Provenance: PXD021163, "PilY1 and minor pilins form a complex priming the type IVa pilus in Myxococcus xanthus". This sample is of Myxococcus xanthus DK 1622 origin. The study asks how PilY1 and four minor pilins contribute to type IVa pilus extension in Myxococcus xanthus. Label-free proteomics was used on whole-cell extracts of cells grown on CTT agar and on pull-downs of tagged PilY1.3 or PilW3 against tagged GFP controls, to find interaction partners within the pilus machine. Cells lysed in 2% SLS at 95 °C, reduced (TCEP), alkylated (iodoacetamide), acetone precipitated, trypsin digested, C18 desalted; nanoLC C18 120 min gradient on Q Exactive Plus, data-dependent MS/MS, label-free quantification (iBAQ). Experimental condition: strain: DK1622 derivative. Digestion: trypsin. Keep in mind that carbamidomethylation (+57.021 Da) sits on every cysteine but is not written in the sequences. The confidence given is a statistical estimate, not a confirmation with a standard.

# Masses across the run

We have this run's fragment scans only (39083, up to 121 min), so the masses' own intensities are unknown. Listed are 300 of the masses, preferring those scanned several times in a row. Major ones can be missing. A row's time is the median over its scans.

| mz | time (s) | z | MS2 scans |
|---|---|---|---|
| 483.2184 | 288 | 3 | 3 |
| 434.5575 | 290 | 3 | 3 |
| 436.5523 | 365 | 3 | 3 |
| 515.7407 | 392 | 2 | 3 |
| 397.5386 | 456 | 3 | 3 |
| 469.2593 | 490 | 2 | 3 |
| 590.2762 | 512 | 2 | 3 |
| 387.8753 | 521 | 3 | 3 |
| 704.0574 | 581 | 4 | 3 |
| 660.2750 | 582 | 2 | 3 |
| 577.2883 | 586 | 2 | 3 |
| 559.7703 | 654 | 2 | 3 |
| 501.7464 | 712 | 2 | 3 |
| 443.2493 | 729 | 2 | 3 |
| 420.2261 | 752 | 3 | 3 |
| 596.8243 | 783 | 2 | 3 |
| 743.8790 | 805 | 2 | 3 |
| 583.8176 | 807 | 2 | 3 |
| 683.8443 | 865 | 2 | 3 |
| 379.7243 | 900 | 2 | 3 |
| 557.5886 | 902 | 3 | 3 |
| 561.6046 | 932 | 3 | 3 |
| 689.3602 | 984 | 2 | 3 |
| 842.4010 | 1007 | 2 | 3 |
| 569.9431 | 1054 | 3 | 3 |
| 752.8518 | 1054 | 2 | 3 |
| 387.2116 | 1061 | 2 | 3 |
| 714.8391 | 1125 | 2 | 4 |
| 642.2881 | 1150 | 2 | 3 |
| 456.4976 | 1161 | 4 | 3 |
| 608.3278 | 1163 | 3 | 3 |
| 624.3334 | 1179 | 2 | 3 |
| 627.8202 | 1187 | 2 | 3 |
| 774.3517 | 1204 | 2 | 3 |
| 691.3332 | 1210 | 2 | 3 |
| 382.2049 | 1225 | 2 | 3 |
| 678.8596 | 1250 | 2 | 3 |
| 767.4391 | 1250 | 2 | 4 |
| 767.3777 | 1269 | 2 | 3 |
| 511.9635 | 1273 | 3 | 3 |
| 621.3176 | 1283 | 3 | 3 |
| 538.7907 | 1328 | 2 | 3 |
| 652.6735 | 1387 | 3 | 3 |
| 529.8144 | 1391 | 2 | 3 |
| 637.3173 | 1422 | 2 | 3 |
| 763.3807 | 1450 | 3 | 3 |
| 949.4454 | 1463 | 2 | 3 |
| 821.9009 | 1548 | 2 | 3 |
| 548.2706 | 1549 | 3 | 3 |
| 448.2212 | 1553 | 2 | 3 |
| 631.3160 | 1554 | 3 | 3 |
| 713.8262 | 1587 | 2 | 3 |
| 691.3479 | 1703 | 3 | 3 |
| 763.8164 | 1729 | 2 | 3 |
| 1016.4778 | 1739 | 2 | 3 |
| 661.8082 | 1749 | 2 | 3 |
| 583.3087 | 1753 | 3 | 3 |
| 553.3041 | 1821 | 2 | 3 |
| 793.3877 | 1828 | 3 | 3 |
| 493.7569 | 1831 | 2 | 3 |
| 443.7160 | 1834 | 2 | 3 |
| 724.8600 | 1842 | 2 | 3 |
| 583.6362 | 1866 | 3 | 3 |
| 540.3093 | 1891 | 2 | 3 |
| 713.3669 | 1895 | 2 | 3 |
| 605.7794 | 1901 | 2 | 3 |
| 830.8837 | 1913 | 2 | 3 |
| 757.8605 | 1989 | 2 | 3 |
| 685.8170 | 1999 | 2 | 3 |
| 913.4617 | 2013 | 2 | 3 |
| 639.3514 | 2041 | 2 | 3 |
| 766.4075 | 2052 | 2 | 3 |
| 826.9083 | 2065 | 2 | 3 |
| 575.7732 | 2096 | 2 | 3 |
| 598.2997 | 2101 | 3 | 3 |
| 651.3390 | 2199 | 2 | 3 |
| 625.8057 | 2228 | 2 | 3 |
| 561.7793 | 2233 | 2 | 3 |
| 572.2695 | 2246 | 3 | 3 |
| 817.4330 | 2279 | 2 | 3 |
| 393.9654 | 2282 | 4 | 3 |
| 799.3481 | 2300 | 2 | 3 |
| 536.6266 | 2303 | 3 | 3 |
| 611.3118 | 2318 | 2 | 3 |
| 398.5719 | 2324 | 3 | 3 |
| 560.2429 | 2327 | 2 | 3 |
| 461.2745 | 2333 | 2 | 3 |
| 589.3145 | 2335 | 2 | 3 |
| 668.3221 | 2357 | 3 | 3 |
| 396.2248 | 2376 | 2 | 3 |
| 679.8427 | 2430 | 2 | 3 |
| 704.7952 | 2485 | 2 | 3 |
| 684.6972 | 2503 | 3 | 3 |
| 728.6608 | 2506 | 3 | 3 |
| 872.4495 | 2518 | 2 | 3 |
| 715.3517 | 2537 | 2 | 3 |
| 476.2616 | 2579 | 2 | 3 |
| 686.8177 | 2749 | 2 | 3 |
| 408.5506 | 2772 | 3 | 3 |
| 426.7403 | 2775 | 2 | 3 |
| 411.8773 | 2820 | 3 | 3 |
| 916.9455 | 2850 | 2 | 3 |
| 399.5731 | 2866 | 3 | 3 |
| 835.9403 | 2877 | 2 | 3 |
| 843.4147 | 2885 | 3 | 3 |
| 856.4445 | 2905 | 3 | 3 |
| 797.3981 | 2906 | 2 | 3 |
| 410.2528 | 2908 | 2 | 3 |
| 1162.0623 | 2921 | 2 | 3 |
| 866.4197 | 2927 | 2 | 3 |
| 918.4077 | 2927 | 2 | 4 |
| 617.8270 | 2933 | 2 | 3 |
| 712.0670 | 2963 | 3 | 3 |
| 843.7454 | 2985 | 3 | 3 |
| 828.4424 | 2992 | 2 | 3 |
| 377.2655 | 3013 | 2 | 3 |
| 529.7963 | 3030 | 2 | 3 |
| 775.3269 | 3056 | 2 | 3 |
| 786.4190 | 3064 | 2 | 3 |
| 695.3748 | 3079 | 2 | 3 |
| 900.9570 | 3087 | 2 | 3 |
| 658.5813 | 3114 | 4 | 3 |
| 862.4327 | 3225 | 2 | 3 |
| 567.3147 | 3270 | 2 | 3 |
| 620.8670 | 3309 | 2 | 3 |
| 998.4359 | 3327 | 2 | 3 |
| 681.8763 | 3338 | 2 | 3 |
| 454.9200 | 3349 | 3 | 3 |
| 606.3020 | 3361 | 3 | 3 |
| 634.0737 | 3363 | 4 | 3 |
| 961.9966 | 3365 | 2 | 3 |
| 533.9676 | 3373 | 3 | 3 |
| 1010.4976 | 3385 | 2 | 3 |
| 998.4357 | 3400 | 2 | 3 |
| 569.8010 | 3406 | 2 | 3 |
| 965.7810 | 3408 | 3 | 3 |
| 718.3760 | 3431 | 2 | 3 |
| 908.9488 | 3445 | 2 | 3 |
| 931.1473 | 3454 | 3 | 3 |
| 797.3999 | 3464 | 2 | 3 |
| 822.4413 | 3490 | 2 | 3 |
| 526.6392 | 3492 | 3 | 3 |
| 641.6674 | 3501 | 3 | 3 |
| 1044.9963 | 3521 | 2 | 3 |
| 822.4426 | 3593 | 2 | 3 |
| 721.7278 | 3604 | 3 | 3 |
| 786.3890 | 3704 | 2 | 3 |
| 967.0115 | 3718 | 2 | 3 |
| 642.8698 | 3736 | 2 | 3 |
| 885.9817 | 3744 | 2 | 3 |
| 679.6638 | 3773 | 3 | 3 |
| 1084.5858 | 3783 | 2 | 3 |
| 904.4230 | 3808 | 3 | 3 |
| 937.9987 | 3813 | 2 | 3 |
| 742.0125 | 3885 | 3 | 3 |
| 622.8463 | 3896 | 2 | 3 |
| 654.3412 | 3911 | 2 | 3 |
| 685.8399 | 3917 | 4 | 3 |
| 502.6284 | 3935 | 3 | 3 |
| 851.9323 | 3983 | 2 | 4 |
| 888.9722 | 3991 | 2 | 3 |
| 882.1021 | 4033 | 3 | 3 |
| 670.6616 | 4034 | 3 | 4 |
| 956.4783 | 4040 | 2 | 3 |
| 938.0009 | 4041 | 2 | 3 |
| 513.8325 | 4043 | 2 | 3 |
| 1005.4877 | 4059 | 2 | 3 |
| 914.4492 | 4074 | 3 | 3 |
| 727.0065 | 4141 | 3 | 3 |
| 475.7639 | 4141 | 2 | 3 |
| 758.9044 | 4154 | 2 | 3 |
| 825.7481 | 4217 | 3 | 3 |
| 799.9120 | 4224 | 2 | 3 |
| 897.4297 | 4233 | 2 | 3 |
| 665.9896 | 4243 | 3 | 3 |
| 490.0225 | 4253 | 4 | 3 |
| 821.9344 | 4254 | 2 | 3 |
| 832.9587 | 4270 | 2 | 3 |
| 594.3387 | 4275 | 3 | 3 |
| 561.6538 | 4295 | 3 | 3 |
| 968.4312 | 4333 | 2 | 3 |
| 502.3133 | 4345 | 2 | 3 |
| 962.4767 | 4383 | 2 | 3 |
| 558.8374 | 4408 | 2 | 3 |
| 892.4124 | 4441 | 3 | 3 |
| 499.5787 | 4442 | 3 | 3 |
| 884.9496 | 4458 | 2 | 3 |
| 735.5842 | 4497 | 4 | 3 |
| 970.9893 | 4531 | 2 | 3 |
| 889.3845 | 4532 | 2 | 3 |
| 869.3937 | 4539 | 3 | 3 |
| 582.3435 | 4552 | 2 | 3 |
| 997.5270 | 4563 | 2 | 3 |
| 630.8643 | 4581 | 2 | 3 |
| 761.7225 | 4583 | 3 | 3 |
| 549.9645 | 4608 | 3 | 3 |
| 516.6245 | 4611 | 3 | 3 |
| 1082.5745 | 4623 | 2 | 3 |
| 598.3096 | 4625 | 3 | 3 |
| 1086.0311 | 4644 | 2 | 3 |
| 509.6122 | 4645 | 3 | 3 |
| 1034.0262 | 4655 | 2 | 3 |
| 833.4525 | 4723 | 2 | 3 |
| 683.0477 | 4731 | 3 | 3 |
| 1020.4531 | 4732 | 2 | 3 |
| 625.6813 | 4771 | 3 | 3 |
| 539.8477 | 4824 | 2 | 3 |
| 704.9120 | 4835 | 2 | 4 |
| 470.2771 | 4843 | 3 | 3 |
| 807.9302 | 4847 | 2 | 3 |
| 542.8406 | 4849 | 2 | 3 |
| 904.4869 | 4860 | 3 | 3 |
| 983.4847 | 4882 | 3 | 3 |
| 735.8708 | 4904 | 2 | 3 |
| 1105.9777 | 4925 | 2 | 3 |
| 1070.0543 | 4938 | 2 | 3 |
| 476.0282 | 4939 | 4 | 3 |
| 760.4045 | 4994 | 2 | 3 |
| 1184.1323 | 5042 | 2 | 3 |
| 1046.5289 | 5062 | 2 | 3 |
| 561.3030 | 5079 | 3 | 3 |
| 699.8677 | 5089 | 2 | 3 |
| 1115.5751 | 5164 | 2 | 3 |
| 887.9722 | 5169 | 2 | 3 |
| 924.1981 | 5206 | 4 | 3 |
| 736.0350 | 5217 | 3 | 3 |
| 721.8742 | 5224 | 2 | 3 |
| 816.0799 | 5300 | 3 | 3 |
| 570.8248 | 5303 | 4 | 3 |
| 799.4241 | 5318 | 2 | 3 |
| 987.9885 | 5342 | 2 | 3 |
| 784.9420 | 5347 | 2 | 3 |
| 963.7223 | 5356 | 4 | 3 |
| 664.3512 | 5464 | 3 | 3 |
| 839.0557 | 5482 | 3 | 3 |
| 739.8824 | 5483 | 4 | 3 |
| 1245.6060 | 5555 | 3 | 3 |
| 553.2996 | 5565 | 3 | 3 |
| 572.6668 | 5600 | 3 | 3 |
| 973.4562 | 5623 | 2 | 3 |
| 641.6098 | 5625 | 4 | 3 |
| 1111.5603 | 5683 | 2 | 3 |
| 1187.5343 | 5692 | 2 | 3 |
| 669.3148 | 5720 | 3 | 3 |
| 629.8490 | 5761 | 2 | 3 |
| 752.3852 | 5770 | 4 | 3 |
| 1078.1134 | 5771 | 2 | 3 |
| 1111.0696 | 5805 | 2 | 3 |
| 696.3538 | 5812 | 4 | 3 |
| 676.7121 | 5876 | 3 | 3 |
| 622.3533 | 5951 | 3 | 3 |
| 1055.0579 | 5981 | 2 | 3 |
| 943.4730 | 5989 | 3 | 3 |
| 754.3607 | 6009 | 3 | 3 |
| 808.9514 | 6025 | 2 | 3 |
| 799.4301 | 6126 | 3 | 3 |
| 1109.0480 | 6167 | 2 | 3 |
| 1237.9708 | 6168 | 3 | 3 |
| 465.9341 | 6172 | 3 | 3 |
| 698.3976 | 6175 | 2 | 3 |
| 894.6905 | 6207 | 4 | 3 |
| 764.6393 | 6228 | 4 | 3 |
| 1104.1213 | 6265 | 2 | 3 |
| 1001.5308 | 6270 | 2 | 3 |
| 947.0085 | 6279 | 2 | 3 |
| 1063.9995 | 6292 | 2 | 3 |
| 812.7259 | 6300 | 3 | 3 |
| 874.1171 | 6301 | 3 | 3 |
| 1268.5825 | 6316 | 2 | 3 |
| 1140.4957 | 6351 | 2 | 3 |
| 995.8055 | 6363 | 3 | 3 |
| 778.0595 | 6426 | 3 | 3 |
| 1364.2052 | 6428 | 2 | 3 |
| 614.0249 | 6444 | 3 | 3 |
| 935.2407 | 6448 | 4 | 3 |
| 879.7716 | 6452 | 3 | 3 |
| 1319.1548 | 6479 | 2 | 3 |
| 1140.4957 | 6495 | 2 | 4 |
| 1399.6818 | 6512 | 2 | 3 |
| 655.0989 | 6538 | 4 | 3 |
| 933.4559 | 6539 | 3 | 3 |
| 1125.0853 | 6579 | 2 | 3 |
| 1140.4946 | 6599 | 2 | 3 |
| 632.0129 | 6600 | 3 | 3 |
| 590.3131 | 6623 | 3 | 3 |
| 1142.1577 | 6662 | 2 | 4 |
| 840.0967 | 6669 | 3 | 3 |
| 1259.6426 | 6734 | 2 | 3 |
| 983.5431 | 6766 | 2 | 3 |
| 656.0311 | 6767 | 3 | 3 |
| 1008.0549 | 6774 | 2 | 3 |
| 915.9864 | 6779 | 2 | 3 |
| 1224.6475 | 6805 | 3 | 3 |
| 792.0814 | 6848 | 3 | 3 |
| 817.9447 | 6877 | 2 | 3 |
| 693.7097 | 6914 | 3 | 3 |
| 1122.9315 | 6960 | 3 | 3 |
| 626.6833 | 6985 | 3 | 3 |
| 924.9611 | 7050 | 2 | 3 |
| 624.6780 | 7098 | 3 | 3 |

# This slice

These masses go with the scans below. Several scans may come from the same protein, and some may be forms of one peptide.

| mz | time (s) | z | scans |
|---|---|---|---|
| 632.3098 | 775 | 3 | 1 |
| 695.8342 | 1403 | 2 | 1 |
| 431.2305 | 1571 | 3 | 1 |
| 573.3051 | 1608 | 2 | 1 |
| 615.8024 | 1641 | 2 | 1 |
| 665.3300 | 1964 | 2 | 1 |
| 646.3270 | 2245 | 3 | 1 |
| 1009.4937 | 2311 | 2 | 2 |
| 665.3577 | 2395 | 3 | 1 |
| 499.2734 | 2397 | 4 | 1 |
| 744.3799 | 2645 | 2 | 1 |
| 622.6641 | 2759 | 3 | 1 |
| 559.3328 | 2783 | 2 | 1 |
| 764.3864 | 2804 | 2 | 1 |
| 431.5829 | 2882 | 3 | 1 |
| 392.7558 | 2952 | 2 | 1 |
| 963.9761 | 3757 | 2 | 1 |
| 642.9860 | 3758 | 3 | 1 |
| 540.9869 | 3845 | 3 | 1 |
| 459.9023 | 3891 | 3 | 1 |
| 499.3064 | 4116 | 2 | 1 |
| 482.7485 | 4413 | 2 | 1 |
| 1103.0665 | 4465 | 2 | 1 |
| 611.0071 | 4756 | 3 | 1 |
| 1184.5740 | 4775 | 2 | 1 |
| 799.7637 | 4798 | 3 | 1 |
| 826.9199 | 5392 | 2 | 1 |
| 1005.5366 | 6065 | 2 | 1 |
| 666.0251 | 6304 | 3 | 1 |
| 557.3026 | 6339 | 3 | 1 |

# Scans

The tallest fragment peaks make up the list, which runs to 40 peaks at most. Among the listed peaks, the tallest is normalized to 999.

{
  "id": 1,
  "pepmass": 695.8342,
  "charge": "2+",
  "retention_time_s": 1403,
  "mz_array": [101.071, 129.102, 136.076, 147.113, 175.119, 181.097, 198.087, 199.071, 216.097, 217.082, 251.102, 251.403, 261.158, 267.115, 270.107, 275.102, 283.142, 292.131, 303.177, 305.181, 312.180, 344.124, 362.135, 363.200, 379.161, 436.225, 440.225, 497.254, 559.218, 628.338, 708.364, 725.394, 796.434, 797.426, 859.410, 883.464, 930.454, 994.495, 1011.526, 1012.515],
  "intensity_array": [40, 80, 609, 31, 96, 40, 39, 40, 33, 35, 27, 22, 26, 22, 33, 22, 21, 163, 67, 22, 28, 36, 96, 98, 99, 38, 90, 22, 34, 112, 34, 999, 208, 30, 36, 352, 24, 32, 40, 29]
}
Annotated peaks: 101.071 Imm-Q, 136.076 Imm-Y, 175.119 y1, 198.087 internal-QS-H2O, 199.071 b2-H2O, 216.097 internal-QS, 217.082 b2, 251.102 internal-SY, 292.131 internal-YQ, 303.177 y3, 362.135 b3-H2O, 363.200 y7^2, 379.161 internal-SYQ, 497.254 y10-H2O^2, 628.338 y6, 708.364 y7-NH3, 725.394 y7, 796.434 y8, 883.464 y9, 994.495 y10-NH3, 1011.526 y10
Peptide call: ESYQSAPPVEAGR
Posterior probability: 0.99
Lower-ranked matches: none

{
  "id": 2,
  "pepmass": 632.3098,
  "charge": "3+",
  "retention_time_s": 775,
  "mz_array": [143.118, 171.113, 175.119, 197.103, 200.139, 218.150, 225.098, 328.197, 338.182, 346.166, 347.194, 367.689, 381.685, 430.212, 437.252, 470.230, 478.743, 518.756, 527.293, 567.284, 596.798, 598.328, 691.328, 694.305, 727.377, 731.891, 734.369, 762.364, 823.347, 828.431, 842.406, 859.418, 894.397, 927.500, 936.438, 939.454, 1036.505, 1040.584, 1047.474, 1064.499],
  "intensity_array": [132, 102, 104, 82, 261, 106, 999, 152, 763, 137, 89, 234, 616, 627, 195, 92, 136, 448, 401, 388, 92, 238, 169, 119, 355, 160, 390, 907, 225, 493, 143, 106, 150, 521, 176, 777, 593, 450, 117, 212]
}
Annotated peaks: 175.119 y1, 346.166 b6^2, 347.194 b3-H2O, 381.685 b7^2, 430.212 b8^2, 470.230 y9^2, 478.743 b9^2, 518.756 y10^2, 527.293 y5, 567.284 y11^2, 598.328 y6, 691.328 b6, 727.377 y7, 734.369 a7, 762.364 b7, 842.406 y8, 859.418 b8, 939.454 y9, 1036.505 y10
Peptide call: HARPDNAPPPDEAPAPSR
Posterior probability: 0.99
Lower-ranked matches: none

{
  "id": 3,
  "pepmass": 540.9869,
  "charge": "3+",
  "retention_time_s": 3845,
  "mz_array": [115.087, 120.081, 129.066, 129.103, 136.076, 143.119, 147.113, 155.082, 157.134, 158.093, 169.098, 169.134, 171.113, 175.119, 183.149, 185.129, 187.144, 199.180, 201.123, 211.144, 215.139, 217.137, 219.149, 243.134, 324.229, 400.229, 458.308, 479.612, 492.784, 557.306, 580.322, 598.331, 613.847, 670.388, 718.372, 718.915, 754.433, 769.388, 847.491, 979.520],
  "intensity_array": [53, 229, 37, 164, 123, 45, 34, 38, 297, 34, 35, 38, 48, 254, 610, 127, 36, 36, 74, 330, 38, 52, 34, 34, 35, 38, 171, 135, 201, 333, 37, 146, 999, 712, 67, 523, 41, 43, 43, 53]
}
Annotated peaks: 157.134 a2, 158.093 y1-NH3, 169.098 internal-AP, 175.119 y1, 183.149 internal-PL-CO, 185.129 b2, 211.144 internal-PL, 215.139 internal-LE-CO, 243.134 internal-LE, 324.229 internal-PLL, 458.308 y4, 479.612 y13^3, 492.784 y9^2, 557.306 y10^2, 613.847 y11^2, 670.388 y6, 718.915 y13^2, 754.433 y14^2
Peptide call: LAPLLESARPDVLAR
Posterior probability: 0.99
Lower-ranked matches: none

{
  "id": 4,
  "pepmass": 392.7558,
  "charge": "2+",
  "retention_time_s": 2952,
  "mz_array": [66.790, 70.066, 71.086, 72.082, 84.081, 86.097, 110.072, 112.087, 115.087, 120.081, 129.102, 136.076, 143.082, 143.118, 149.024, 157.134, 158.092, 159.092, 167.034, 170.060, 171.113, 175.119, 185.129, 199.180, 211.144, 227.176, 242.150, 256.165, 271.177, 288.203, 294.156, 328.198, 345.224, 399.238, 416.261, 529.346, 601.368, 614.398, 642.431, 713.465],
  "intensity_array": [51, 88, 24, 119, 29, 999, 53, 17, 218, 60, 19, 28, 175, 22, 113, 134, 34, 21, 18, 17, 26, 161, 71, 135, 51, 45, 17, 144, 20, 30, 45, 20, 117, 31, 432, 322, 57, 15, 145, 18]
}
Annotated peaks: 86.097 Imm-L/I, 112.087 Imm-R-NH3, 115.087 a2, 143.082 b2, 143.118 internal-GL-CO, 157.134 internal-AL-CO, 158.092 y1-NH3, 171.113 internal-GL, 175.119 y1, 185.129 internal-AL, 199.180 internal-LL-CO, 227.176 internal-LL, 242.150 internal-LAG, 256.165 b3, 271.177 y2-NH3, 288.203 y2, 328.198 y3-NH3, 345.224 y3, 399.238 y4-NH3, 416.261 y4, 529.346 y5, 642.431 y6, 713.465 y7
Peptide call: AALLAGLR
Posterior probability: 0.99
Lower-ranked matches: none

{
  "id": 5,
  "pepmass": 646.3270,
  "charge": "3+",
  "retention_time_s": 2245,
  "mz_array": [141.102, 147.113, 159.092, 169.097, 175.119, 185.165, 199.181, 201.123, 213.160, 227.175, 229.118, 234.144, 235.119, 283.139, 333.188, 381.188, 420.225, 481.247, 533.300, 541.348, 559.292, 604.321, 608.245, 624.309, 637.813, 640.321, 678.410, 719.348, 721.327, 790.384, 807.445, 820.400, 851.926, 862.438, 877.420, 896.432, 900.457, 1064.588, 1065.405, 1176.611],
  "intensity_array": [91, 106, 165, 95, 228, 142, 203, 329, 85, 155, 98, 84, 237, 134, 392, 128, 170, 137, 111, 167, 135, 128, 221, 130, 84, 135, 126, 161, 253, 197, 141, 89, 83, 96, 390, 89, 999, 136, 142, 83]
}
Annotated peaks: 175.119 y1, 185.165 internal-VL-CO, 201.123 internal-VT, 213.160 internal-VL, 235.119 b2, 333.188 y3, 381.188 b7^2, 481.247 b9^2, 559.292 b11^2, 608.245 y5, 624.309 internal-PTRPGD, 640.321 parent-H2O^3, 721.327 y6, 820.400 y7, 851.926 y16^2, 877.420 y8, 900.457 y17^2, 1176.611 y11
Peptide call: HPTRPGDVTVGVLCDGTR
Posterior probability: 0.99
Lower-ranked matches: none

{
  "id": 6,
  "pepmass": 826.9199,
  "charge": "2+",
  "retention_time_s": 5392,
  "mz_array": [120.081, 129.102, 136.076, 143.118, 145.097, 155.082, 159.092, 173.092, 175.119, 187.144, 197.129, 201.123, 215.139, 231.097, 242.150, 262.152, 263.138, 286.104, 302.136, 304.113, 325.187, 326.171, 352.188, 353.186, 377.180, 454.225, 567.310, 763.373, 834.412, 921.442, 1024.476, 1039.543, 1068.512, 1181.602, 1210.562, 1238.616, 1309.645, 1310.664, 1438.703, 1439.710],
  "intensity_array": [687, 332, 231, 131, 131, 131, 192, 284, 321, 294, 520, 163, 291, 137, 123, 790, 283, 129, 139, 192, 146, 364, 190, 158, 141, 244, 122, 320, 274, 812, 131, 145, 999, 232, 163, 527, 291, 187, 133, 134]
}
Annotated peaks: 120.081 Imm-F, 159.092 Imm-W, 175.119 y1, 187.144 a2, 197.129 b2-H2O, 215.139 b2, 231.097 internal-TE, 242.150 internal-AGL, 262.152 y2, 302.136 internal-TEA, 326.171 b3-H2O, 377.180 y3, 454.225 b5-H2O, 567.310 b6-H2O, 763.373 y6, 834.412 y7, 921.442 y8, 1068.512 y9, 1181.602 y10, 1238.616 y11, 1309.645 y12, 1438.703 y13, 1439.710 y13 13C
Peptide call: LTEAGLFSASWLDSR
Posterior probability: 0.99
Lower-ranked matches: none

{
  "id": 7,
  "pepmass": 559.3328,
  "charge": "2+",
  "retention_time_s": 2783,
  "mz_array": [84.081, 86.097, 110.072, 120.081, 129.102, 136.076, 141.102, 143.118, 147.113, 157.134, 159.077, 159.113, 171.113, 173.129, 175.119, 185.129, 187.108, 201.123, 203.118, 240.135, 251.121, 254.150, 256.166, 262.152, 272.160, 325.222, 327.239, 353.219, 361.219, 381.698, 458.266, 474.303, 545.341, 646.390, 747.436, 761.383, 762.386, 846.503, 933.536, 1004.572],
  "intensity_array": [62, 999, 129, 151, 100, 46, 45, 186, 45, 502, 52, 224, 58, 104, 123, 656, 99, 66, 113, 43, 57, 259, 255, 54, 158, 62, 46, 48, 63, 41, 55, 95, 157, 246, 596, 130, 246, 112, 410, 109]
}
Annotated peaks: 86.097 Imm-L/I, 157.134 a2, 159.077 internal-AS, 159.113 internal-SV-CO, 173.129 internal-VT-CO, 175.119 y1, 185.129 b2, 187.108 internal-SV, 201.123 internal-VT, 254.150 b3-H2O, 262.152 y2, 272.160 b3, 353.219 b4-H2O, 361.219 y3, 458.266 y9-H2O^2, 474.303 y4, 545.341 y5, 646.390 y6, 747.436 y7, 846.503 y8, 933.536 y9, 1004.572 y10
Peptide call: LASVTTALVSR
Posterior probability: 0.99
Lower-ranked matches: none

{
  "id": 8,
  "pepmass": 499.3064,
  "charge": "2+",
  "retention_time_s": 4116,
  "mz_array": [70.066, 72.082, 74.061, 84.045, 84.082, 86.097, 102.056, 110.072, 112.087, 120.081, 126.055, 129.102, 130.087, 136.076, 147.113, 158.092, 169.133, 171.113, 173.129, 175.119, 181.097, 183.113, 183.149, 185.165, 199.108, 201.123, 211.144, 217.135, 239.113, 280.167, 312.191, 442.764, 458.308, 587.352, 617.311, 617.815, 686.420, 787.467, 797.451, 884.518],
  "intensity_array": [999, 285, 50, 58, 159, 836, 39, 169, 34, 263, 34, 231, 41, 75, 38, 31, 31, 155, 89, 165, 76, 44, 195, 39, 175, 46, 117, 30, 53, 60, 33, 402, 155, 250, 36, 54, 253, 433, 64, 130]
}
Annotated peaks: 70.066 Imm-P, 72.082 Imm-V, 74.061 Imm-T, 84.045 Imm-E-H2O, 86.097 Imm-L/I, 102.056 Imm-E, 112.087 Imm-R-NH3, 158.092 y1-NH3, 171.113 internal-GL, 173.129 internal-TV-CO, 175.119 y1, 181.097 internal-PT-H2O, 183.113 internal-TV-H2O, 183.149 a2, 199.108 internal-PT, 201.123 internal-TV, 211.144 b2, 312.191 b3, 442.764 y8^2, 458.308 y4, 587.352 y5, 686.420 y6, 787.467 y7, 884.518 y8
Peptide call: LPTVEGLLR
Posterior probability: 0.99
Lower-ranked matches: none

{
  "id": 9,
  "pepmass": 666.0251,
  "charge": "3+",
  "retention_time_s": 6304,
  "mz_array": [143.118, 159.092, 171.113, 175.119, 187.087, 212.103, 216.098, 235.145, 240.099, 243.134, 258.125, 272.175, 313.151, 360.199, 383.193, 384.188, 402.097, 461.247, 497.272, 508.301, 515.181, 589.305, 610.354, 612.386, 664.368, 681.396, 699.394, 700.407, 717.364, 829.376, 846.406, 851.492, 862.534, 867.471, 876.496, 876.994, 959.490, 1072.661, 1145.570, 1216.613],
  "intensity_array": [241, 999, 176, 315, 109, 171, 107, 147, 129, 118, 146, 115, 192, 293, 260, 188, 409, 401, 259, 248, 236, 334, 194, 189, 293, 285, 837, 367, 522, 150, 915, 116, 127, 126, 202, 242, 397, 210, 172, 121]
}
Annotated peaks: 143.118 a2, 159.092 Imm-W, 171.113 b2, 175.119 y1, 212.103 internal-PN, 216.098 internal-NT, 243.134 internal-LE, 258.125 internal-AW, 313.151 internal-PNT, 360.199 y3, 384.188 internal-APNT, 461.247 y4, 497.272 internal-PNTAL, 589.305 y5, 610.354 internal-PNTALL, 717.364 y6, 829.376 y7-NH3, 846.406 y7, 851.492 b9, 959.490 y8, 1145.570 y9, 1216.613 y10
Peptide call: VAPNTALLAWLEQQTGQR
Posterior probability: 0.99
Lower-ranked matches: none

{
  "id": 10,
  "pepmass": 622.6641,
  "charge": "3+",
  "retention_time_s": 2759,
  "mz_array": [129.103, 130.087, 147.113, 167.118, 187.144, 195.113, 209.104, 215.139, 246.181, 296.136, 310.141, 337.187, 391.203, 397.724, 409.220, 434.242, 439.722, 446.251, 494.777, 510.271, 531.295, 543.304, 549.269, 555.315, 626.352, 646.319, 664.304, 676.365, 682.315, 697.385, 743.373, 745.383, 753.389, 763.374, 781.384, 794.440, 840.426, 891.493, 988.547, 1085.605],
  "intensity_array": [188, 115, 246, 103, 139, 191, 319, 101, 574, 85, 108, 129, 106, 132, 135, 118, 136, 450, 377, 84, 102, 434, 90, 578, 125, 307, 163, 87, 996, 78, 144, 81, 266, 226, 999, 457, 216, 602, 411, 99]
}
Annotated peaks: 129.103 y1-H2O, 130.087 y1-NH3, 147.113 y1, 167.118 internal-PP-CO, 187.144 internal-LT-CO, 195.113 internal-PP, 209.104 b2, 215.139 internal-LT, 246.181 y2, 296.136 b3, 310.141 internal-PPD, 337.187 internal-PPAA, 397.724 y8^2, 409.220 b4, 434.242 internal-PPPAA, 439.722 b9^2, 446.251 y9^2, 494.777 y10^2, 510.271 b5, 531.295 internal-PPPPAA, 543.304 y11^2, 549.269 internal-PAAPPD, 555.315 y5, 626.352 y6, 664.304 b7-H2O, 682.315 b7, 697.385 y7, 753.389 b16^2, 763.374 b8-H2O, 781.384 b8, 794.440 y8, 891.493 y9, 988.547 y10, 1085.605 y11
Peptide call: HASLTGDVPPPPAAPPDVK
Posterior probability: 0.99
Lower-ranked matches: none

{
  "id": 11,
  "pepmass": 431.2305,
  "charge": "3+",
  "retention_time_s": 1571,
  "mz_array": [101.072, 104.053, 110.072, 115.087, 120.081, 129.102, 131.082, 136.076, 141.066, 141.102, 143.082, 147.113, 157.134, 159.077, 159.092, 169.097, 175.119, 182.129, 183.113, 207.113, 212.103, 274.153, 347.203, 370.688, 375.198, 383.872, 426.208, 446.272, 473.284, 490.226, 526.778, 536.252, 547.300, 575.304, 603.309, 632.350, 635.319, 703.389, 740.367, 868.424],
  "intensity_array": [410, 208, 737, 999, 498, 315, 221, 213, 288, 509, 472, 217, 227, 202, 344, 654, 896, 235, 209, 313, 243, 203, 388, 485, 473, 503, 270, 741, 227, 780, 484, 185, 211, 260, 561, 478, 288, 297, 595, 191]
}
Annotated peaks: 101.072 Imm-Q, 110.072 Imm-H, 115.087 a2, 141.102 internal-AP-CO, 143.082 b2, 169.097 internal-AP, 175.119 y1, 370.688 y6^2, 375.198 y3, 383.872 y10^3, 426.208 y7-NH3^2, 490.226 y4, 526.778 y9^2, 547.300 internal-PALQH, 575.304 y10^2, 603.309 y5, 740.367 y6, 868.424 y7
Peptide call: AAPALQHIDAER
Posterior probability: 0.99
Lower-ranked matches: none

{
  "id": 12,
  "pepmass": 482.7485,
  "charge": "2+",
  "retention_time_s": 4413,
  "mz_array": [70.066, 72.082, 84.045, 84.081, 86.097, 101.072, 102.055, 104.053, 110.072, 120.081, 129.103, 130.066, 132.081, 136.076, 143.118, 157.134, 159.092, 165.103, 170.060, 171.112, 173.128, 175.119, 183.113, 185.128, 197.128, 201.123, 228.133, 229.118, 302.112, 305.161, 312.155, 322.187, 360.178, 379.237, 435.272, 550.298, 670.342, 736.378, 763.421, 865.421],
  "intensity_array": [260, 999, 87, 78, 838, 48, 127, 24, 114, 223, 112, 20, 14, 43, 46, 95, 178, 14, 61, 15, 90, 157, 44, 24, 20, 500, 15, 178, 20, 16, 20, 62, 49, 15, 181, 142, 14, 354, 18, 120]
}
Annotated peaks: 72.082 Imm-V, 84.045 Imm-E-H2O, 86.097 Imm-L/I, 102.055 Imm-E, 120.081 Imm-F, 159.092 Imm-W, 175.119 y1, 201.123 a2, 229.118 b2, 302.112 internal-WD, 305.161 y2-NH3, 322.187 y2, 360.178 y5-NH3^2, 435.272 y3, 550.298 y4, 736.378 y5, 865.421 y6
Peptide call: VEWDLFR
Posterior probability: 0.99
Lower-ranked matches: none

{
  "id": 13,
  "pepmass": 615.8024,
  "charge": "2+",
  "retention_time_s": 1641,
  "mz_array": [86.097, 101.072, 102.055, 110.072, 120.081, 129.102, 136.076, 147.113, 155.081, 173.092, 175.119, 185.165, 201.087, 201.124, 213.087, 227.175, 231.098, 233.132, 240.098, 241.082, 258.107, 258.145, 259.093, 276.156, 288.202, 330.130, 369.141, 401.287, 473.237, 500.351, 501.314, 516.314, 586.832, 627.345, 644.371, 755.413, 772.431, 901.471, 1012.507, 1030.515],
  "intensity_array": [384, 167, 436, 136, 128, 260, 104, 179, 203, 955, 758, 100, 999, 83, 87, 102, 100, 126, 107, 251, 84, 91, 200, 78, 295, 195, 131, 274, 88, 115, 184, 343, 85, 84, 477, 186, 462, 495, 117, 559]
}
Annotated peaks: 86.097 Imm-L/I, 101.072 Imm-Q, 102.055 Imm-E, 173.092 a2, 175.119 y1, 201.087 b2, 227.175 internal-LL, 231.098 internal-EE-CO, 240.098 internal-EQ-H2O, 241.082 internal-EE-H2O, 258.107 internal-EQ, 259.093 internal-EE, 288.202 y2, 330.130 b3, 401.287 y3, 516.314 y4, 627.345 y5-NH3, 644.371 y5, 772.431 y6, 901.471 y7, 1012.507 y8-H2O, 1030.515 y8
Peptide call: AEEEQQDLLR
Posterior probability: 0.99
Lower-ranked matches: none

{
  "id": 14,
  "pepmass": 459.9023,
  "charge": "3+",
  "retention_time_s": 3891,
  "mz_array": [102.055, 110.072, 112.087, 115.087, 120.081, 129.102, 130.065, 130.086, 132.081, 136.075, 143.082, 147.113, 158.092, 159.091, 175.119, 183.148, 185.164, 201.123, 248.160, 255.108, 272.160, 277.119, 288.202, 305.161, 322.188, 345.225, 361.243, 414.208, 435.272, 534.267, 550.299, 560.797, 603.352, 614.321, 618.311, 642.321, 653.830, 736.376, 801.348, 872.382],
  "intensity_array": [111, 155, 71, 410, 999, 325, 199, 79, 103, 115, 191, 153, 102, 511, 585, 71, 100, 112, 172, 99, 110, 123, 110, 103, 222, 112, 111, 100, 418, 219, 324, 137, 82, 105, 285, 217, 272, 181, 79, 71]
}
Compared with scan 12, this peptide measures about 413.20 Da heavier. Shared peaks include scan 12's y1, y2, y3, y4 and y5. Moved by the same mass: scan 12's b2 to 642.321 (b6 here).
Annotated peaks: 102.055 Imm-E, 112.087 Imm-R-NH3, 115.087 a2, 120.081 Imm-F, 143.082 b2, 158.092 y1-NH3, 159.091 Imm-W, 175.119 y1, 305.161 y2-NH3, 322.188 y2, 414.208 b4, 435.272 y3, 550.299 y4, 560.797 y8^2, 618.311 y9^2, 642.321 b6, 653.830 y10^2, 736.376 y5
Peptide call: AADRVEWDLFR
Posterior probability: 0.99
Lower-ranked matches: none

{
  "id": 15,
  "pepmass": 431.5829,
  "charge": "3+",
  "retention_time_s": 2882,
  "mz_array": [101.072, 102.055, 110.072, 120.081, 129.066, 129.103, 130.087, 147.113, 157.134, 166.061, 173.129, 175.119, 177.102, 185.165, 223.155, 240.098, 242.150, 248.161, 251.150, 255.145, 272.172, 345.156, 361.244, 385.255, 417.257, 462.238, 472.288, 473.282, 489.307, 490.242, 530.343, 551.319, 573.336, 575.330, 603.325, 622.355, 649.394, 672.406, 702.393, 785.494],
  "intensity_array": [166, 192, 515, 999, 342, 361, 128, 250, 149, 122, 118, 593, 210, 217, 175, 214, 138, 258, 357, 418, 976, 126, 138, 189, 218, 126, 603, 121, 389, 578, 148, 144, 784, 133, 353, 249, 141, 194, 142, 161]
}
Annotated peaks: 101.072 Imm-Q, 102.055 a1, 110.072 Imm-H, 175.119 y1, 223.155 internal-IH-CO, 240.098 b2-H2O, 242.150 internal-QI, 251.150 internal-IH, 255.145 y2-NH3, 272.172 y2, 385.255 y3, 472.288 y4, 490.242 b4-H2O, 573.336 y5, 603.325 b5-H2O, 672.406 y6, 702.393 b6-H2O, 785.494 y7
Peptide call: EQIHLVTSIPR
Posterior probability: 0.99
Lower-ranked matches: none

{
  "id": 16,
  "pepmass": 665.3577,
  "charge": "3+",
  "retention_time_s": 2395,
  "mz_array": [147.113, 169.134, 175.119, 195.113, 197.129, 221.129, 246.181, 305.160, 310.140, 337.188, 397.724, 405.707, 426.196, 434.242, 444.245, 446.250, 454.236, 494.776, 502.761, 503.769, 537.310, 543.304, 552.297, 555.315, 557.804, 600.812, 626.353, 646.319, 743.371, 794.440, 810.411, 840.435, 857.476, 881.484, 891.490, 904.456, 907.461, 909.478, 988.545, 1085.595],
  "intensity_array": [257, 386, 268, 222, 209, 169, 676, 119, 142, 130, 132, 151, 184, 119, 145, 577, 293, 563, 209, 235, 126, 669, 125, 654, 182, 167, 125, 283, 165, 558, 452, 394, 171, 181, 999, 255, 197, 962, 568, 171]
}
Relative to scan 10, this peptide measures about 128.08 Da heavier. Recurring here: that scan's y8, y8^2, y9, y9^2, y10, y10^2, y11 and y11^2. Moved by the same mass, divided by the ion's charge: scan 10's b4 to 537.310 (b5 here), b7 to 810.411 (b8 here), b8 to 909.478 (b9 here), b9^2 to 503.769 (b10^2 here).
Annotated peaks: 147.113 y1, 169.134 internal-VP-CO, 195.113 internal-PP, 197.129 internal-VP, 246.181 y2, 310.140 internal-PPD, 337.188 internal-PPAA, 397.724 y8^2, 405.707 b8^2, 434.242 internal-PPPAA, 446.250 y9^2, 494.776 y10^2, 503.769 b10^2, 537.310 b5, 543.304 y11^2, 552.297 b11^2, 555.315 y5, 626.353 y6, 794.440 y8, 810.411 b8, 881.484 a9, 891.490 y9, 909.478 b9, 988.545 y10, 1085.595 y11
Peptide call: KHASLTGDVPPPPAAPPDVK
Posterior probability: 0.90
Lower-ranked matches: none

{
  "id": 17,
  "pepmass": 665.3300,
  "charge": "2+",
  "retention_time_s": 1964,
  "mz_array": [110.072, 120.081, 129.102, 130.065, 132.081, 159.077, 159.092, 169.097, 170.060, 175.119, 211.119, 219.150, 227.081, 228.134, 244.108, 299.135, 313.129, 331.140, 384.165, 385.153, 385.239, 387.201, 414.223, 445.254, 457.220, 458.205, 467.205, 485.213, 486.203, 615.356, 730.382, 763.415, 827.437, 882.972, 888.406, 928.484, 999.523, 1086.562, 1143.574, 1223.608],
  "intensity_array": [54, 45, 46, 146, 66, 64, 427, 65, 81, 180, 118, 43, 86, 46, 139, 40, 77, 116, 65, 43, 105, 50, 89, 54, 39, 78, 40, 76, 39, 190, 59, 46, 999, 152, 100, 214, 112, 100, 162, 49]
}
Annotated peaks: 159.077 internal-SA, 159.092 Imm-W, 175.119 y1, 228.134 internal-VQ, 244.108 b2, 313.129 b3-H2O, 331.140 b3, 384.165 b4-H2O, 414.223 y8^2, 445.254 y4, 485.213 b5-H2O, 615.356 y6, 730.382 y7, 827.437 y8, 928.484 y9, 999.523 y10, 1086.562 y11, 1143.574 y12
Peptide call: WGSATPDAVQAAR
Posterior probability: 0.99
Lower-ranked matches: none

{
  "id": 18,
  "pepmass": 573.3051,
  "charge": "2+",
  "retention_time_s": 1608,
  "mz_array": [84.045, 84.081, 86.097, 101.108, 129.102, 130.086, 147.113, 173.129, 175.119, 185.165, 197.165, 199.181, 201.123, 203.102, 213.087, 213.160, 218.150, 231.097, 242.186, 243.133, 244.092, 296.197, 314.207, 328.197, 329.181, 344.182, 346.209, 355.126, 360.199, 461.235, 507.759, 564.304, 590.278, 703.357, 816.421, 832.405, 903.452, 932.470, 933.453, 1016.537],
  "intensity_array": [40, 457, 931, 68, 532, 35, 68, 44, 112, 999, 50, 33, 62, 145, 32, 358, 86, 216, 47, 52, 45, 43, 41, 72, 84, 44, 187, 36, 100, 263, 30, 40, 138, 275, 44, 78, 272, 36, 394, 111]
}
Annotated peaks: 84.045 Imm-E-H2O, 84.081 Imm-K-NH3, 86.097 Imm-L/I, 101.108 Imm-K, 129.102 y1-H2O, 130.086 y1-NH3, 147.113 y1, 185.165 a2, 201.123 y2-NH3, 203.102 internal-TE-CO, 213.087 internal-TE-H2O, 213.160 b2, 218.150 y2, 231.097 internal-TE, 243.133 internal-EL, 244.092 internal-N[Deamidated]Q, 296.197 b3-H2O, 314.207 b3, 328.197 y3-H2O, 329.181 y3-NH3, 344.182 internal-TEL, 346.209 y3, 461.235 y4, 507.759 y9-H2O^2, 564.304 parent-H2O^2, 590.278 y5, 703.357 y6, 832.405 y7, 933.453 y8
Peptide call: LVTELEN[Deamidated]QAK
Posterior probability: 0.99
Lower-ranked matches: none

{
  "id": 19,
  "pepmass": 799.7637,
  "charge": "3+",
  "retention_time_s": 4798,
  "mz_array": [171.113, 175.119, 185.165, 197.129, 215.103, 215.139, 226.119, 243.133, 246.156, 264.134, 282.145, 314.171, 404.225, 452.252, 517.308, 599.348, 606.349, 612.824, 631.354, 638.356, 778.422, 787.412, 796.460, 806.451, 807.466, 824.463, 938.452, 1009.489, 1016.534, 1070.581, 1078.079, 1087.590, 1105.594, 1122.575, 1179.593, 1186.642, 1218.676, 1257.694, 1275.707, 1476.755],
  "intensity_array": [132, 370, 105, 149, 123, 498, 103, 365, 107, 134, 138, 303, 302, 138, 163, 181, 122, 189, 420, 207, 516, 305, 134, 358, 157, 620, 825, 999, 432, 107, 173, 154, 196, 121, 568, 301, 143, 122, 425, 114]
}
Annotated peaks: 171.113 internal-IG, 175.119 y1, 215.139 a2, 226.119 internal-PQ, 243.133 b2, 264.134 internal-PPS-H2O, 282.145 internal-PPS, 404.225 y3, 452.252 b8-H2O^2, 517.308 y4, 599.348 b5, 631.354 y5, 638.356 b12^2, 778.422 y6, 787.412 y14^2, 806.451 b7-H2O, 824.463 b7, 938.452 y7, 1009.489 y8, 1078.079 y19^2, 1087.590 b10-H2O, 1105.594 b10, 1122.575 y9, 1179.593 y10, 1218.676 b11, 1257.694 b12-H2O, 1275.707 b12, 1476.755 y13
Peptide call: ELLSRPQPPSIGIACFNLTQR
Posterior probability: 0.99
Lower-ranked matches: none

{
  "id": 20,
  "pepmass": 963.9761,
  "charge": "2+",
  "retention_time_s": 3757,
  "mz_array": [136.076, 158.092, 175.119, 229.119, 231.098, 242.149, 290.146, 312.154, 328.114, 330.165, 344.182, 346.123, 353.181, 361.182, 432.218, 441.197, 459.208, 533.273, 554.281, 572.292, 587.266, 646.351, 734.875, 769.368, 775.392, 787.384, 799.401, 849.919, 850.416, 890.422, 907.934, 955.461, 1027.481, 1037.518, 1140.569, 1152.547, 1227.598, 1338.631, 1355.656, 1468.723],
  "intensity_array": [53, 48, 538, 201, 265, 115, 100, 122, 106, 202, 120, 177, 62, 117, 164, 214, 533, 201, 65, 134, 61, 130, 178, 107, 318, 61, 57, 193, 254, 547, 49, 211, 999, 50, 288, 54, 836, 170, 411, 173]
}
Annotated peaks: 158.092 y1-NH3, 175.119 y1, 229.119 b2, 231.098 internal-TE, 242.149 internal-LQ, 290.146 y2, 312.154 b3-H2O, 328.114 internal-DTE-H2O, 330.165 b3, 344.182 internal-TEL, 346.123 internal-DTE, 361.182 y3, 432.218 y4, 441.197 b4-H2O, 459.208 b4, 533.273 y5, 554.281 b5-H2O, 572.292 b5, 646.351 y6, 734.875 y13^2, 769.368 b7-H2O, 775.392 y7, 787.384 b7, 799.401 y14^2, 849.919 y15^2, 850.416 y15^2 13C, 890.422 y8, 955.461 parent-NH3^2, 1027.481 y9, 1037.518 b9, 1140.569 y10, 1152.547 b10, 1227.598 y11, 1338.631 y12-NH3, 1355.656 y12
Peptide call: IDTELQSLHDELTAADR
Posterior probability: 0.99
Lower-ranked matches: none

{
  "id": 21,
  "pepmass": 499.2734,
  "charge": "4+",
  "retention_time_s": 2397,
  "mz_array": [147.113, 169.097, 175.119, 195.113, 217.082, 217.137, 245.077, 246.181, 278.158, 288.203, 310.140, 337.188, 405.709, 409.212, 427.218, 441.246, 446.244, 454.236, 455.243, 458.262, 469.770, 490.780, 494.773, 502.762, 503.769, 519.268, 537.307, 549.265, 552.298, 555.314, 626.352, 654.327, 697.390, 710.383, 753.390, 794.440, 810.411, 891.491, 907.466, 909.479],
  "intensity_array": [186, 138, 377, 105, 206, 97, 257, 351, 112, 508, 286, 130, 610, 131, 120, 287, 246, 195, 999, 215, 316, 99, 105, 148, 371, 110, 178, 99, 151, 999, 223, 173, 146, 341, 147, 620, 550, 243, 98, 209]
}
Same neutral mass as scan 16, in a different charge state and at about the same time. Recurring here: that scan's b11^2, y1, y2, y5, y6, y8, y9 and y10^2.
Annotated peaks: 147.113 y1, 169.097 internal-PA, 195.113 internal-PP, 246.181 y2, 278.158 y5^2, 310.140 internal-PPD, 337.188 internal-PPAA, 405.709 b8^2, 455.243 b9^2, 458.262 y4, 494.773 y10^2, 503.769 b10^2, 549.265 internal-PAAPPD, 552.298 b11^2, 555.314 y5, 626.352 y6, 697.390 y7, 794.440 y8, 810.411 b8, 891.491 y9, 909.479 b9
Peptide call: KHASLTGDVPPPPAAPPDVK
Posterior probability: 0.99
Lower-ranked matches: none

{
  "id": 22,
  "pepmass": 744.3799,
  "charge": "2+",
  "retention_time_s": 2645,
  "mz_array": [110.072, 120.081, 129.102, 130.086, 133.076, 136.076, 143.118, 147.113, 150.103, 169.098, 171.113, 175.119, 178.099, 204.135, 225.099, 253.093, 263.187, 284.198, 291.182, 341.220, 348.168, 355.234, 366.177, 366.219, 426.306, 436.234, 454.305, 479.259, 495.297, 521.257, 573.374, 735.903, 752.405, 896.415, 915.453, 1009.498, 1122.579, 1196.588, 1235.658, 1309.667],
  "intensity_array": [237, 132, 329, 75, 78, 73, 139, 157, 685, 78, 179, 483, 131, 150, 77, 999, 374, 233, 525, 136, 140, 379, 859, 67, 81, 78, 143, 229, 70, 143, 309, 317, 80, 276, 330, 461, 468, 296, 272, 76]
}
Annotated peaks: 110.072 Imm-H, 136.076 Imm-Y, 175.119 y1, 225.099 a2, 253.093 b2, 348.168 b3-H2O, 366.177 b3, 479.259 b4, 896.415 y8, 1009.498 y9, 1122.579 y10, 1235.658 y11
Peptide call: DHLIISTTYGPDR
Posterior probability: 0.90
Lower-ranked matches: none

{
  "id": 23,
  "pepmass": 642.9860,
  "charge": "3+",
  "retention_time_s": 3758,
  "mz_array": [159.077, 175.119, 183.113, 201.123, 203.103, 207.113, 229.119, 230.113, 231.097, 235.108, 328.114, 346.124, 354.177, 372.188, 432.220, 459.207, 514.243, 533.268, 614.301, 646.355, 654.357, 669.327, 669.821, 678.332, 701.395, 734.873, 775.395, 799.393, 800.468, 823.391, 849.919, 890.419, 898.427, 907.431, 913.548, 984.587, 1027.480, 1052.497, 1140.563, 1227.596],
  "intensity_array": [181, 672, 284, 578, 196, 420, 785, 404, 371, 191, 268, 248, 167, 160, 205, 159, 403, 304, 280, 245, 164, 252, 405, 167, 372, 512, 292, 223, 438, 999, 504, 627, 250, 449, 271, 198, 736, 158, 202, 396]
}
The same neutral mass as scan 20, in a different charge state and at about the same time. The peaks in common include that scan's y7, y8, y9, y10, y11, y13^2, y14^2 and y15^2.
Annotated peaks: 175.119 y1, 201.123 a2, 203.103 internal-TE-CO, 229.119 b2, 231.097 internal-TE, 328.114 internal-DTE-H2O, 346.124 internal-DTE, 432.220 y4, 459.207 b4, 514.243 y9^2, 533.268 y5, 614.301 y11^2, 646.355 y6, 669.327 y12-H2O^2, 669.821 y12-NH3^2, 678.332 y12^2, 734.873 y13^2, 775.395 y7, 799.393 y14^2, 849.919 y15^2, 890.419 y8, 898.427 y16-H2O^2, 907.431 y16^2, 1027.480 y9, 1140.563 y10, 1227.596 y11
Peptide call: IDTELQSLHDELTAADR
Posterior probability: 0.99
Lower-ranked matches: none
Likely also present: SAAAALVEVAVQR [z=2] - 159.077 b2, 230.113 b3, 372.188 b5, 701.395 y6, 800.468 y7, 913.548 y8, 984.587 y9

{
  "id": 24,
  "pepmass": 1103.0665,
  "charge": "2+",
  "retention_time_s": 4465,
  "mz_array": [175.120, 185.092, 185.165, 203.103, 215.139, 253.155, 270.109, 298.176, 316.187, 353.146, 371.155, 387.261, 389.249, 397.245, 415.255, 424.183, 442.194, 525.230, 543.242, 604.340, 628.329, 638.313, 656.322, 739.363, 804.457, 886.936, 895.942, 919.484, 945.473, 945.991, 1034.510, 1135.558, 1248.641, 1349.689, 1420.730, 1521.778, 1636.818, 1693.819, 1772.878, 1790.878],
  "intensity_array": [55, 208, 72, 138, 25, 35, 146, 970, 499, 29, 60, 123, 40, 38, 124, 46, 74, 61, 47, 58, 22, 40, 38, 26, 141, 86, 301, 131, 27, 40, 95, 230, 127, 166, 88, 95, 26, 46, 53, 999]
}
Annotated peaks: 175.120 y1, 185.092 b2-H2O, 203.103 b2, 215.139 internal-TL, 270.109 internal-PGD, 298.176 b3-H2O, 316.187 b3, 371.155 internal-PGDT, 387.261 a4, 389.249 y3, 397.245 b4-H2O, 415.255 b4, 442.194 internal-PGDTA, 543.242 internal-PGDTAT, 604.340 y5, 804.457 y7, 886.936 y17-H2O^2, 895.942 y17^2, 919.484 y8, 945.473 y18^2, 1034.510 y9, 1135.558 y10, 1248.641 y11, 1349.689 y12, 1420.730 y13, 1521.778 y14, 1693.819 y16, 1772.878 y17-H2O, 1790.878 y17
Peptide call: TTLVPGDTATLTDDSLSQTLR
Posterior probability: 0.99
Lower-ranked matches: none

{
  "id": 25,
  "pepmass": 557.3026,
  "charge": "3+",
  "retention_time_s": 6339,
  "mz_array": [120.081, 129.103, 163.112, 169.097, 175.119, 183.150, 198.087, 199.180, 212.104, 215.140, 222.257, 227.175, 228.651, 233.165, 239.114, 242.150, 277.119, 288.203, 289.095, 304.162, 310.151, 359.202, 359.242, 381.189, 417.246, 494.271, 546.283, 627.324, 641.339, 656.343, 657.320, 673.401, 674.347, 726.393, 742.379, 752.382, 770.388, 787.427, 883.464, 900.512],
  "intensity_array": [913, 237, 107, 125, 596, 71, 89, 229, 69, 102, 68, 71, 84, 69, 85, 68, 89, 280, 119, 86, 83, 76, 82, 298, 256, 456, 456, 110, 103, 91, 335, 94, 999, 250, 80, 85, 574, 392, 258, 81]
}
Annotated peaks: 120.081 Imm-F, 175.119 y1, 199.180 internal-LL-CO, 227.175 internal-LL, 239.114 b2, 242.150 internal-LQ, 277.119 internal-FE, 304.162 y2, 310.151 b3, 381.189 b4, 417.246 y3, 494.271 b5, 546.283 y4, 627.324 b11^2, 641.339 b6, 656.343 y5-H2O, 657.320 y5-NH3, 674.347 y5, 752.382 b7-H2O, 770.388 b7, 787.427 y6, 883.464 b8, 900.512 y7
Peptide call: THAALFELLQELER
Posterior probability: 0.99
Lower-ranked matches: none

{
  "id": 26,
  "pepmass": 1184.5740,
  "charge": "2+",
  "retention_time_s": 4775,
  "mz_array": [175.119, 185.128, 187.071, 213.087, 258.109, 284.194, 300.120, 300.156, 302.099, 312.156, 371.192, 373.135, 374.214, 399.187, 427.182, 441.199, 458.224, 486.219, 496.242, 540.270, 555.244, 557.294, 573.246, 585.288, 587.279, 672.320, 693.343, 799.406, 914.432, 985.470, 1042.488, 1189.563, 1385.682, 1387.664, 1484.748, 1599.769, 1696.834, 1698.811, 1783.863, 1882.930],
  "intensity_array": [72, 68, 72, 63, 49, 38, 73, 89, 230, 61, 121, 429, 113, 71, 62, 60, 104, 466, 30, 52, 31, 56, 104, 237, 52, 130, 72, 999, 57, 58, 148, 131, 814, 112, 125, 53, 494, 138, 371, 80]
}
Annotated peaks: 175.119 y1, 185.128 internal-AL, 187.071 b2, 213.087 internal-PD, 258.109 internal-ADA, 300.120 internal-SPD, 300.156 internal-DAL, 302.099 b3, 312.156 internal-PDV, 371.192 internal-ADAL, 373.135 b4, 374.214 y4, 399.187 internal-VSPD, 458.224 a5, 486.219 b5, 557.294 a6, 585.288 b6, 587.279 internal-PVFGAD, 672.320 b7, 693.343 y14^2, 799.406 y8, 914.432 y9, 985.470 y10, 1042.488 y11, 1189.563 y12, 1385.682 y14, 1484.748 y15, 1599.769 y16, 1696.834 y17, 1783.863 y18, 1882.930 y19
Peptide call: DADALVSPDVPVFGADPQAEGAAR
Posterior probability: 0.99
Lower-ranked matches: none

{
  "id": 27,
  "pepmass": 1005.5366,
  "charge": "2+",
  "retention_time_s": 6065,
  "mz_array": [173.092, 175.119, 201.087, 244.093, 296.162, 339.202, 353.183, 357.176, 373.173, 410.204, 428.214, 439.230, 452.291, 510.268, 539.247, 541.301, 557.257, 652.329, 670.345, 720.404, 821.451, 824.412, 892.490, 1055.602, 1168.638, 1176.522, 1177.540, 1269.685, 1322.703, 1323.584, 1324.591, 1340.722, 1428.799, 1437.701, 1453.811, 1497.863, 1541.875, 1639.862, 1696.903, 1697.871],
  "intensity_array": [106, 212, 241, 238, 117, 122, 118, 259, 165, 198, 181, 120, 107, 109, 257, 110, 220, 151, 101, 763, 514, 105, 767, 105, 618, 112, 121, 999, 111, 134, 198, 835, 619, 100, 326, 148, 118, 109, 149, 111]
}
Annotated peaks: 173.092 a2, 175.119 y1, 201.087 b2, 244.093 internal-GGE, 296.162 b3-H2O, 353.183 b4-H2O, 357.176 internal-LGGE, 410.204 b5-H2O, 428.214 b5, 439.230 y3, 510.268 y4, 539.247 b6-H2O, 557.257 b6, 652.329 b7-H2O, 670.345 b7, 720.404 y6, 821.451 y7, 824.412 b9-H2O, 892.490 y8, 1168.638 y10, 1269.685 y11, 1322.703 y12-H2O, 1340.722 y12, 1453.811 y13, 1639.862 y15, 1696.903 y16
Peptide call: EALGGELATYLATPLATYR
Posterior probability: 0.99
Lower-ranked matches: none

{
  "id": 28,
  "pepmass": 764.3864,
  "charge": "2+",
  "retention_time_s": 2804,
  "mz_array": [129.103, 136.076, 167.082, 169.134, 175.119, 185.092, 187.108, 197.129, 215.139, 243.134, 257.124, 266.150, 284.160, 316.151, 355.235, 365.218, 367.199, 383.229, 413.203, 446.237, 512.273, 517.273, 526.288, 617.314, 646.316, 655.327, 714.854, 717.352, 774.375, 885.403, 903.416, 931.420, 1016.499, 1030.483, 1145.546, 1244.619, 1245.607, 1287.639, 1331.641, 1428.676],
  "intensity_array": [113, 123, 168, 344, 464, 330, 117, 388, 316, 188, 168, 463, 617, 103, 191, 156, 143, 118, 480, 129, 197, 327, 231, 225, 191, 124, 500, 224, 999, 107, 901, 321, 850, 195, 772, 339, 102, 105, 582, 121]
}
Annotated peaks: 167.082 internal-PS-H2O, 169.134 a2, 175.119 y1, 185.092 internal-PS, 187.108 internal-SV, 197.129 b2, 215.139 internal-EL-CO, 243.134 internal-EL, 266.150 b3-H2O, 284.160 b3, 316.151 internal-SVE, 355.235 a4, 365.218 b4-H2O, 383.229 b4, 413.203 internal-PSVE, 446.237 y4, 512.273 b5, 517.273 y5, 526.288 internal-PSVEL, 646.316 y6, 655.327 internal-PSVELE, 714.854 y14^2, 717.352 y7, 774.375 y8, 885.403 y9-H2O, 903.416 y9, 1016.499 y10, 1145.546 y11, 1244.619 y12, 1331.641 y13
Peptide call: VPSVELEGAEAGVDR
Posterior probability: 0.99
Lower-ranked matches: none

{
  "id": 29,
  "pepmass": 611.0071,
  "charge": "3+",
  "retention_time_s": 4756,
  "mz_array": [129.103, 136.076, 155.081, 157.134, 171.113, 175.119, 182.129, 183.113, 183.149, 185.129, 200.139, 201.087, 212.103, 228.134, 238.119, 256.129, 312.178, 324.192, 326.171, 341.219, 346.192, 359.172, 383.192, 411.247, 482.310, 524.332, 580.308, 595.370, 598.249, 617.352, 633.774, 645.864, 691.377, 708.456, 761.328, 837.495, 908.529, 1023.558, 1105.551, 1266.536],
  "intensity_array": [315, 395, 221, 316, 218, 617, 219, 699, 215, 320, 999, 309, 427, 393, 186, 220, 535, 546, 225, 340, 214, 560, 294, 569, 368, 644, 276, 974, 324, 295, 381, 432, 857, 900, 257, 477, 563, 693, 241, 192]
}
Annotated peaks: 155.081 internal-GP, 157.134 internal-LA-CO, 175.119 y1, 185.129 internal-LA, 200.139 a2, 201.087 internal-AE, 228.134 b2, 312.178 y2, 324.192 b3-NH3, 326.171 internal-PLD, 341.219 b3, 383.192 internal-GPLD, 411.247 y3, 524.332 y4, 580.308 b6-H2O, 595.370 y5, 617.352 y11^2, 645.864 y12^2, 708.456 y6, 837.495 y7, 908.529 y8, 1023.558 y9, 1105.551 b11-H2O
Peptide call: QVLAEGPLDAELALVHR
Posterior probability: 0.99
Lower-ranked matches: none

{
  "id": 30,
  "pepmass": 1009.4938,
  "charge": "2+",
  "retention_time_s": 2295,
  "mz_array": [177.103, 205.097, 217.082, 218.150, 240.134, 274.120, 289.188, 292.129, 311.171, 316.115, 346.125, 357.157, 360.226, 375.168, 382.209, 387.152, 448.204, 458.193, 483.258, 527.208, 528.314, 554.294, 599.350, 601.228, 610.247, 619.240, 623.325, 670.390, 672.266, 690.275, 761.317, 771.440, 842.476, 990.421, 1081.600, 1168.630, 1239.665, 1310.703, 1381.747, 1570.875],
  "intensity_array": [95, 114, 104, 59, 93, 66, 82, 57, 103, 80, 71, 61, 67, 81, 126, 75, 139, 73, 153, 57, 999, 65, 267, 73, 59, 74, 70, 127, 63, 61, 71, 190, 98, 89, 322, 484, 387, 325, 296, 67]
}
Annotated peaks: 177.103 a2, 205.097 b2, 217.082 internal-TD, 218.150 y2, 240.134 internal-APA, 274.120 b3-H2O, 289.188 y3, 292.129 b3, 311.171 internal-APAA, 316.115 internal-DEA, 346.125 internal-TDE, 360.226 y4, 375.168 b4-H2O, 382.209 internal-PAAAA, 387.152 internal-DEAA, 483.258 internal-PAATAA, 528.314 y6, 599.350 y7, 619.240 b6-H2O, 670.390 y8, 690.275 b7-H2O, 761.317 b8-H2O, 771.440 y9, 842.476 y10, 990.421 b11-H2O, 1081.600 y13, 1168.630 y14, 1239.665 y15, 1310.703 y16, 1381.747 y17
Peptide call: GFSTDEAAASAPAATAAPAAAAK
Posterior probability: 0.99
Lower-ranked matches: none

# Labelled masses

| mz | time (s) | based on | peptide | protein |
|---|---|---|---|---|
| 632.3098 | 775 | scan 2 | HARPDNAPPPDEAPAPSR | DNA helicase (Q1DEY4) |
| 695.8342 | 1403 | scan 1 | ESYQSAPPVEAGR | DNA helicase (Q1DEY4) |
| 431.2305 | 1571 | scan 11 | AAPALQHIDAER | DNA helicase (Q1DEY4) |
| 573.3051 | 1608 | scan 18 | LVTELEN[Deamidated]QAK | Uncharacterized protein (Q1D9J9) |
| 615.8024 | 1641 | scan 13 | AEEEQQDLLR | DNA helicase (Q1DEY4) |
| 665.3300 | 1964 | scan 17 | WGSATPDAVQAAR | DNA helicase (Q1DEY4) |
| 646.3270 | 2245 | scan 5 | HPTRPGDVTVGVLCDGTR | DNA helicase (Q1DEY4) |
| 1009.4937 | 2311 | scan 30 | GFSTDEAAASAPAATAAPAAAAK | Uncharacterized protein (Q1D9J9) |
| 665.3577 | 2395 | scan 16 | KHASLTGDVPPPPAAPPDVK | Uncharacterized protein (Q1D9J9) |
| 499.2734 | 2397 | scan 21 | KHASLTGDVPPPPAAPPDVK | Uncharacterized protein (Q1D9J9) |
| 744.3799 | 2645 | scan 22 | DHLIISTTYGPDR | DNA helicase (Q1DEY4) |
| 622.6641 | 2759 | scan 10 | HASLTGDVPPPPAAPPDVK | Uncharacterized protein (Q1D9J9) |
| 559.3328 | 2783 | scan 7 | LASVTTALVSR | DNA helicase (Q1DEY4) |
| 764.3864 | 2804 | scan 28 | VPSVELEGAEAGVDR | DNA helicase (Q1DEY4) |
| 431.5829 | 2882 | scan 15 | EQIHLVTSIPR | DNA helicase (Q1DEY4) |
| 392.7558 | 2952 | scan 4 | AALLAGLR | DNA helicase (Q1DEY4) |
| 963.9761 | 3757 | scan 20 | IDTELQSLHDELTAADR | DNA helicase (Q1DEY4) |
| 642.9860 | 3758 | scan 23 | IDTELQSLHDELTAADR | DNA helicase (Q1DEY4) |
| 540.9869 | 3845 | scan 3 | LAPLLESARPDVLAR | DNA helicase (Q1DEY4) |
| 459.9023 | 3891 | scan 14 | AADRVEWDLFR | DNA helicase (Q1DEY4) |
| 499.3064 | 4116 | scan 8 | LPTVEGLLR | DNA helicase (Q1DEY4) |
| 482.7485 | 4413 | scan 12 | VEWDLFR | DNA helicase (Q1DEY4) |
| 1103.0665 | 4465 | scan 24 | TTLVPGDTATLTDDSLSQTLR | DNA helicase (Q1DEY4) |
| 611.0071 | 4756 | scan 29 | QVLAEGPLDAELALVHR | DNA helicase (Q1DEY4) |
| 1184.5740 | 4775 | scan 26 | DADALVSPDVPVFGADPQAEGAAR | DNA helicase (Q1DEY4) |
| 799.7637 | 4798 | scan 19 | ELLSRPQPPSIGIACFNLTQR | DNA helicase (Q1DEY4) |
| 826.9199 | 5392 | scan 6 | LTEAGLFSASWLDSR | DNA helicase (Q1DEY4) |
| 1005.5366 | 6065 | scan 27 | EALGGELATYLATPLATYR | DNA helicase (Q1DEY4) |
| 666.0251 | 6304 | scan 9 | VAPNTALLAWLEQQTGQR | DNA helicase (Q1DEY4) |
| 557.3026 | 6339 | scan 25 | THAALFELLQELER | DNA helicase (Q1DEY4) |

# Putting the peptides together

- Scans 1, 2, 3, 4, 5, 6, 7, 8, 9, 11, 12, 13, 14, 15, 17, 19, 20, 22, 23, 24, 25, 26, 27, 28 and 29: 24 peptides of DNA helicase (MXAN_0520, Q1DEY4). These scans cover residues 129-156, 219-251, 490-506, 577-595, 607-630, 637-664, 675-691, 767-801, 824-831, 847-861, 871-890, 938-949, 1204-1224, 1274-1286, 1315-1338, 1428-1445 and 1449-1459 of its 1516 residues.
- Scans 10, 16, 18, 21 and 30: 4 peptides of Uncharacterized protein (MXAN_2454, Q1D9J9). These scans cover residues 29-38, 111-133 and 151-170 of its 193 residues.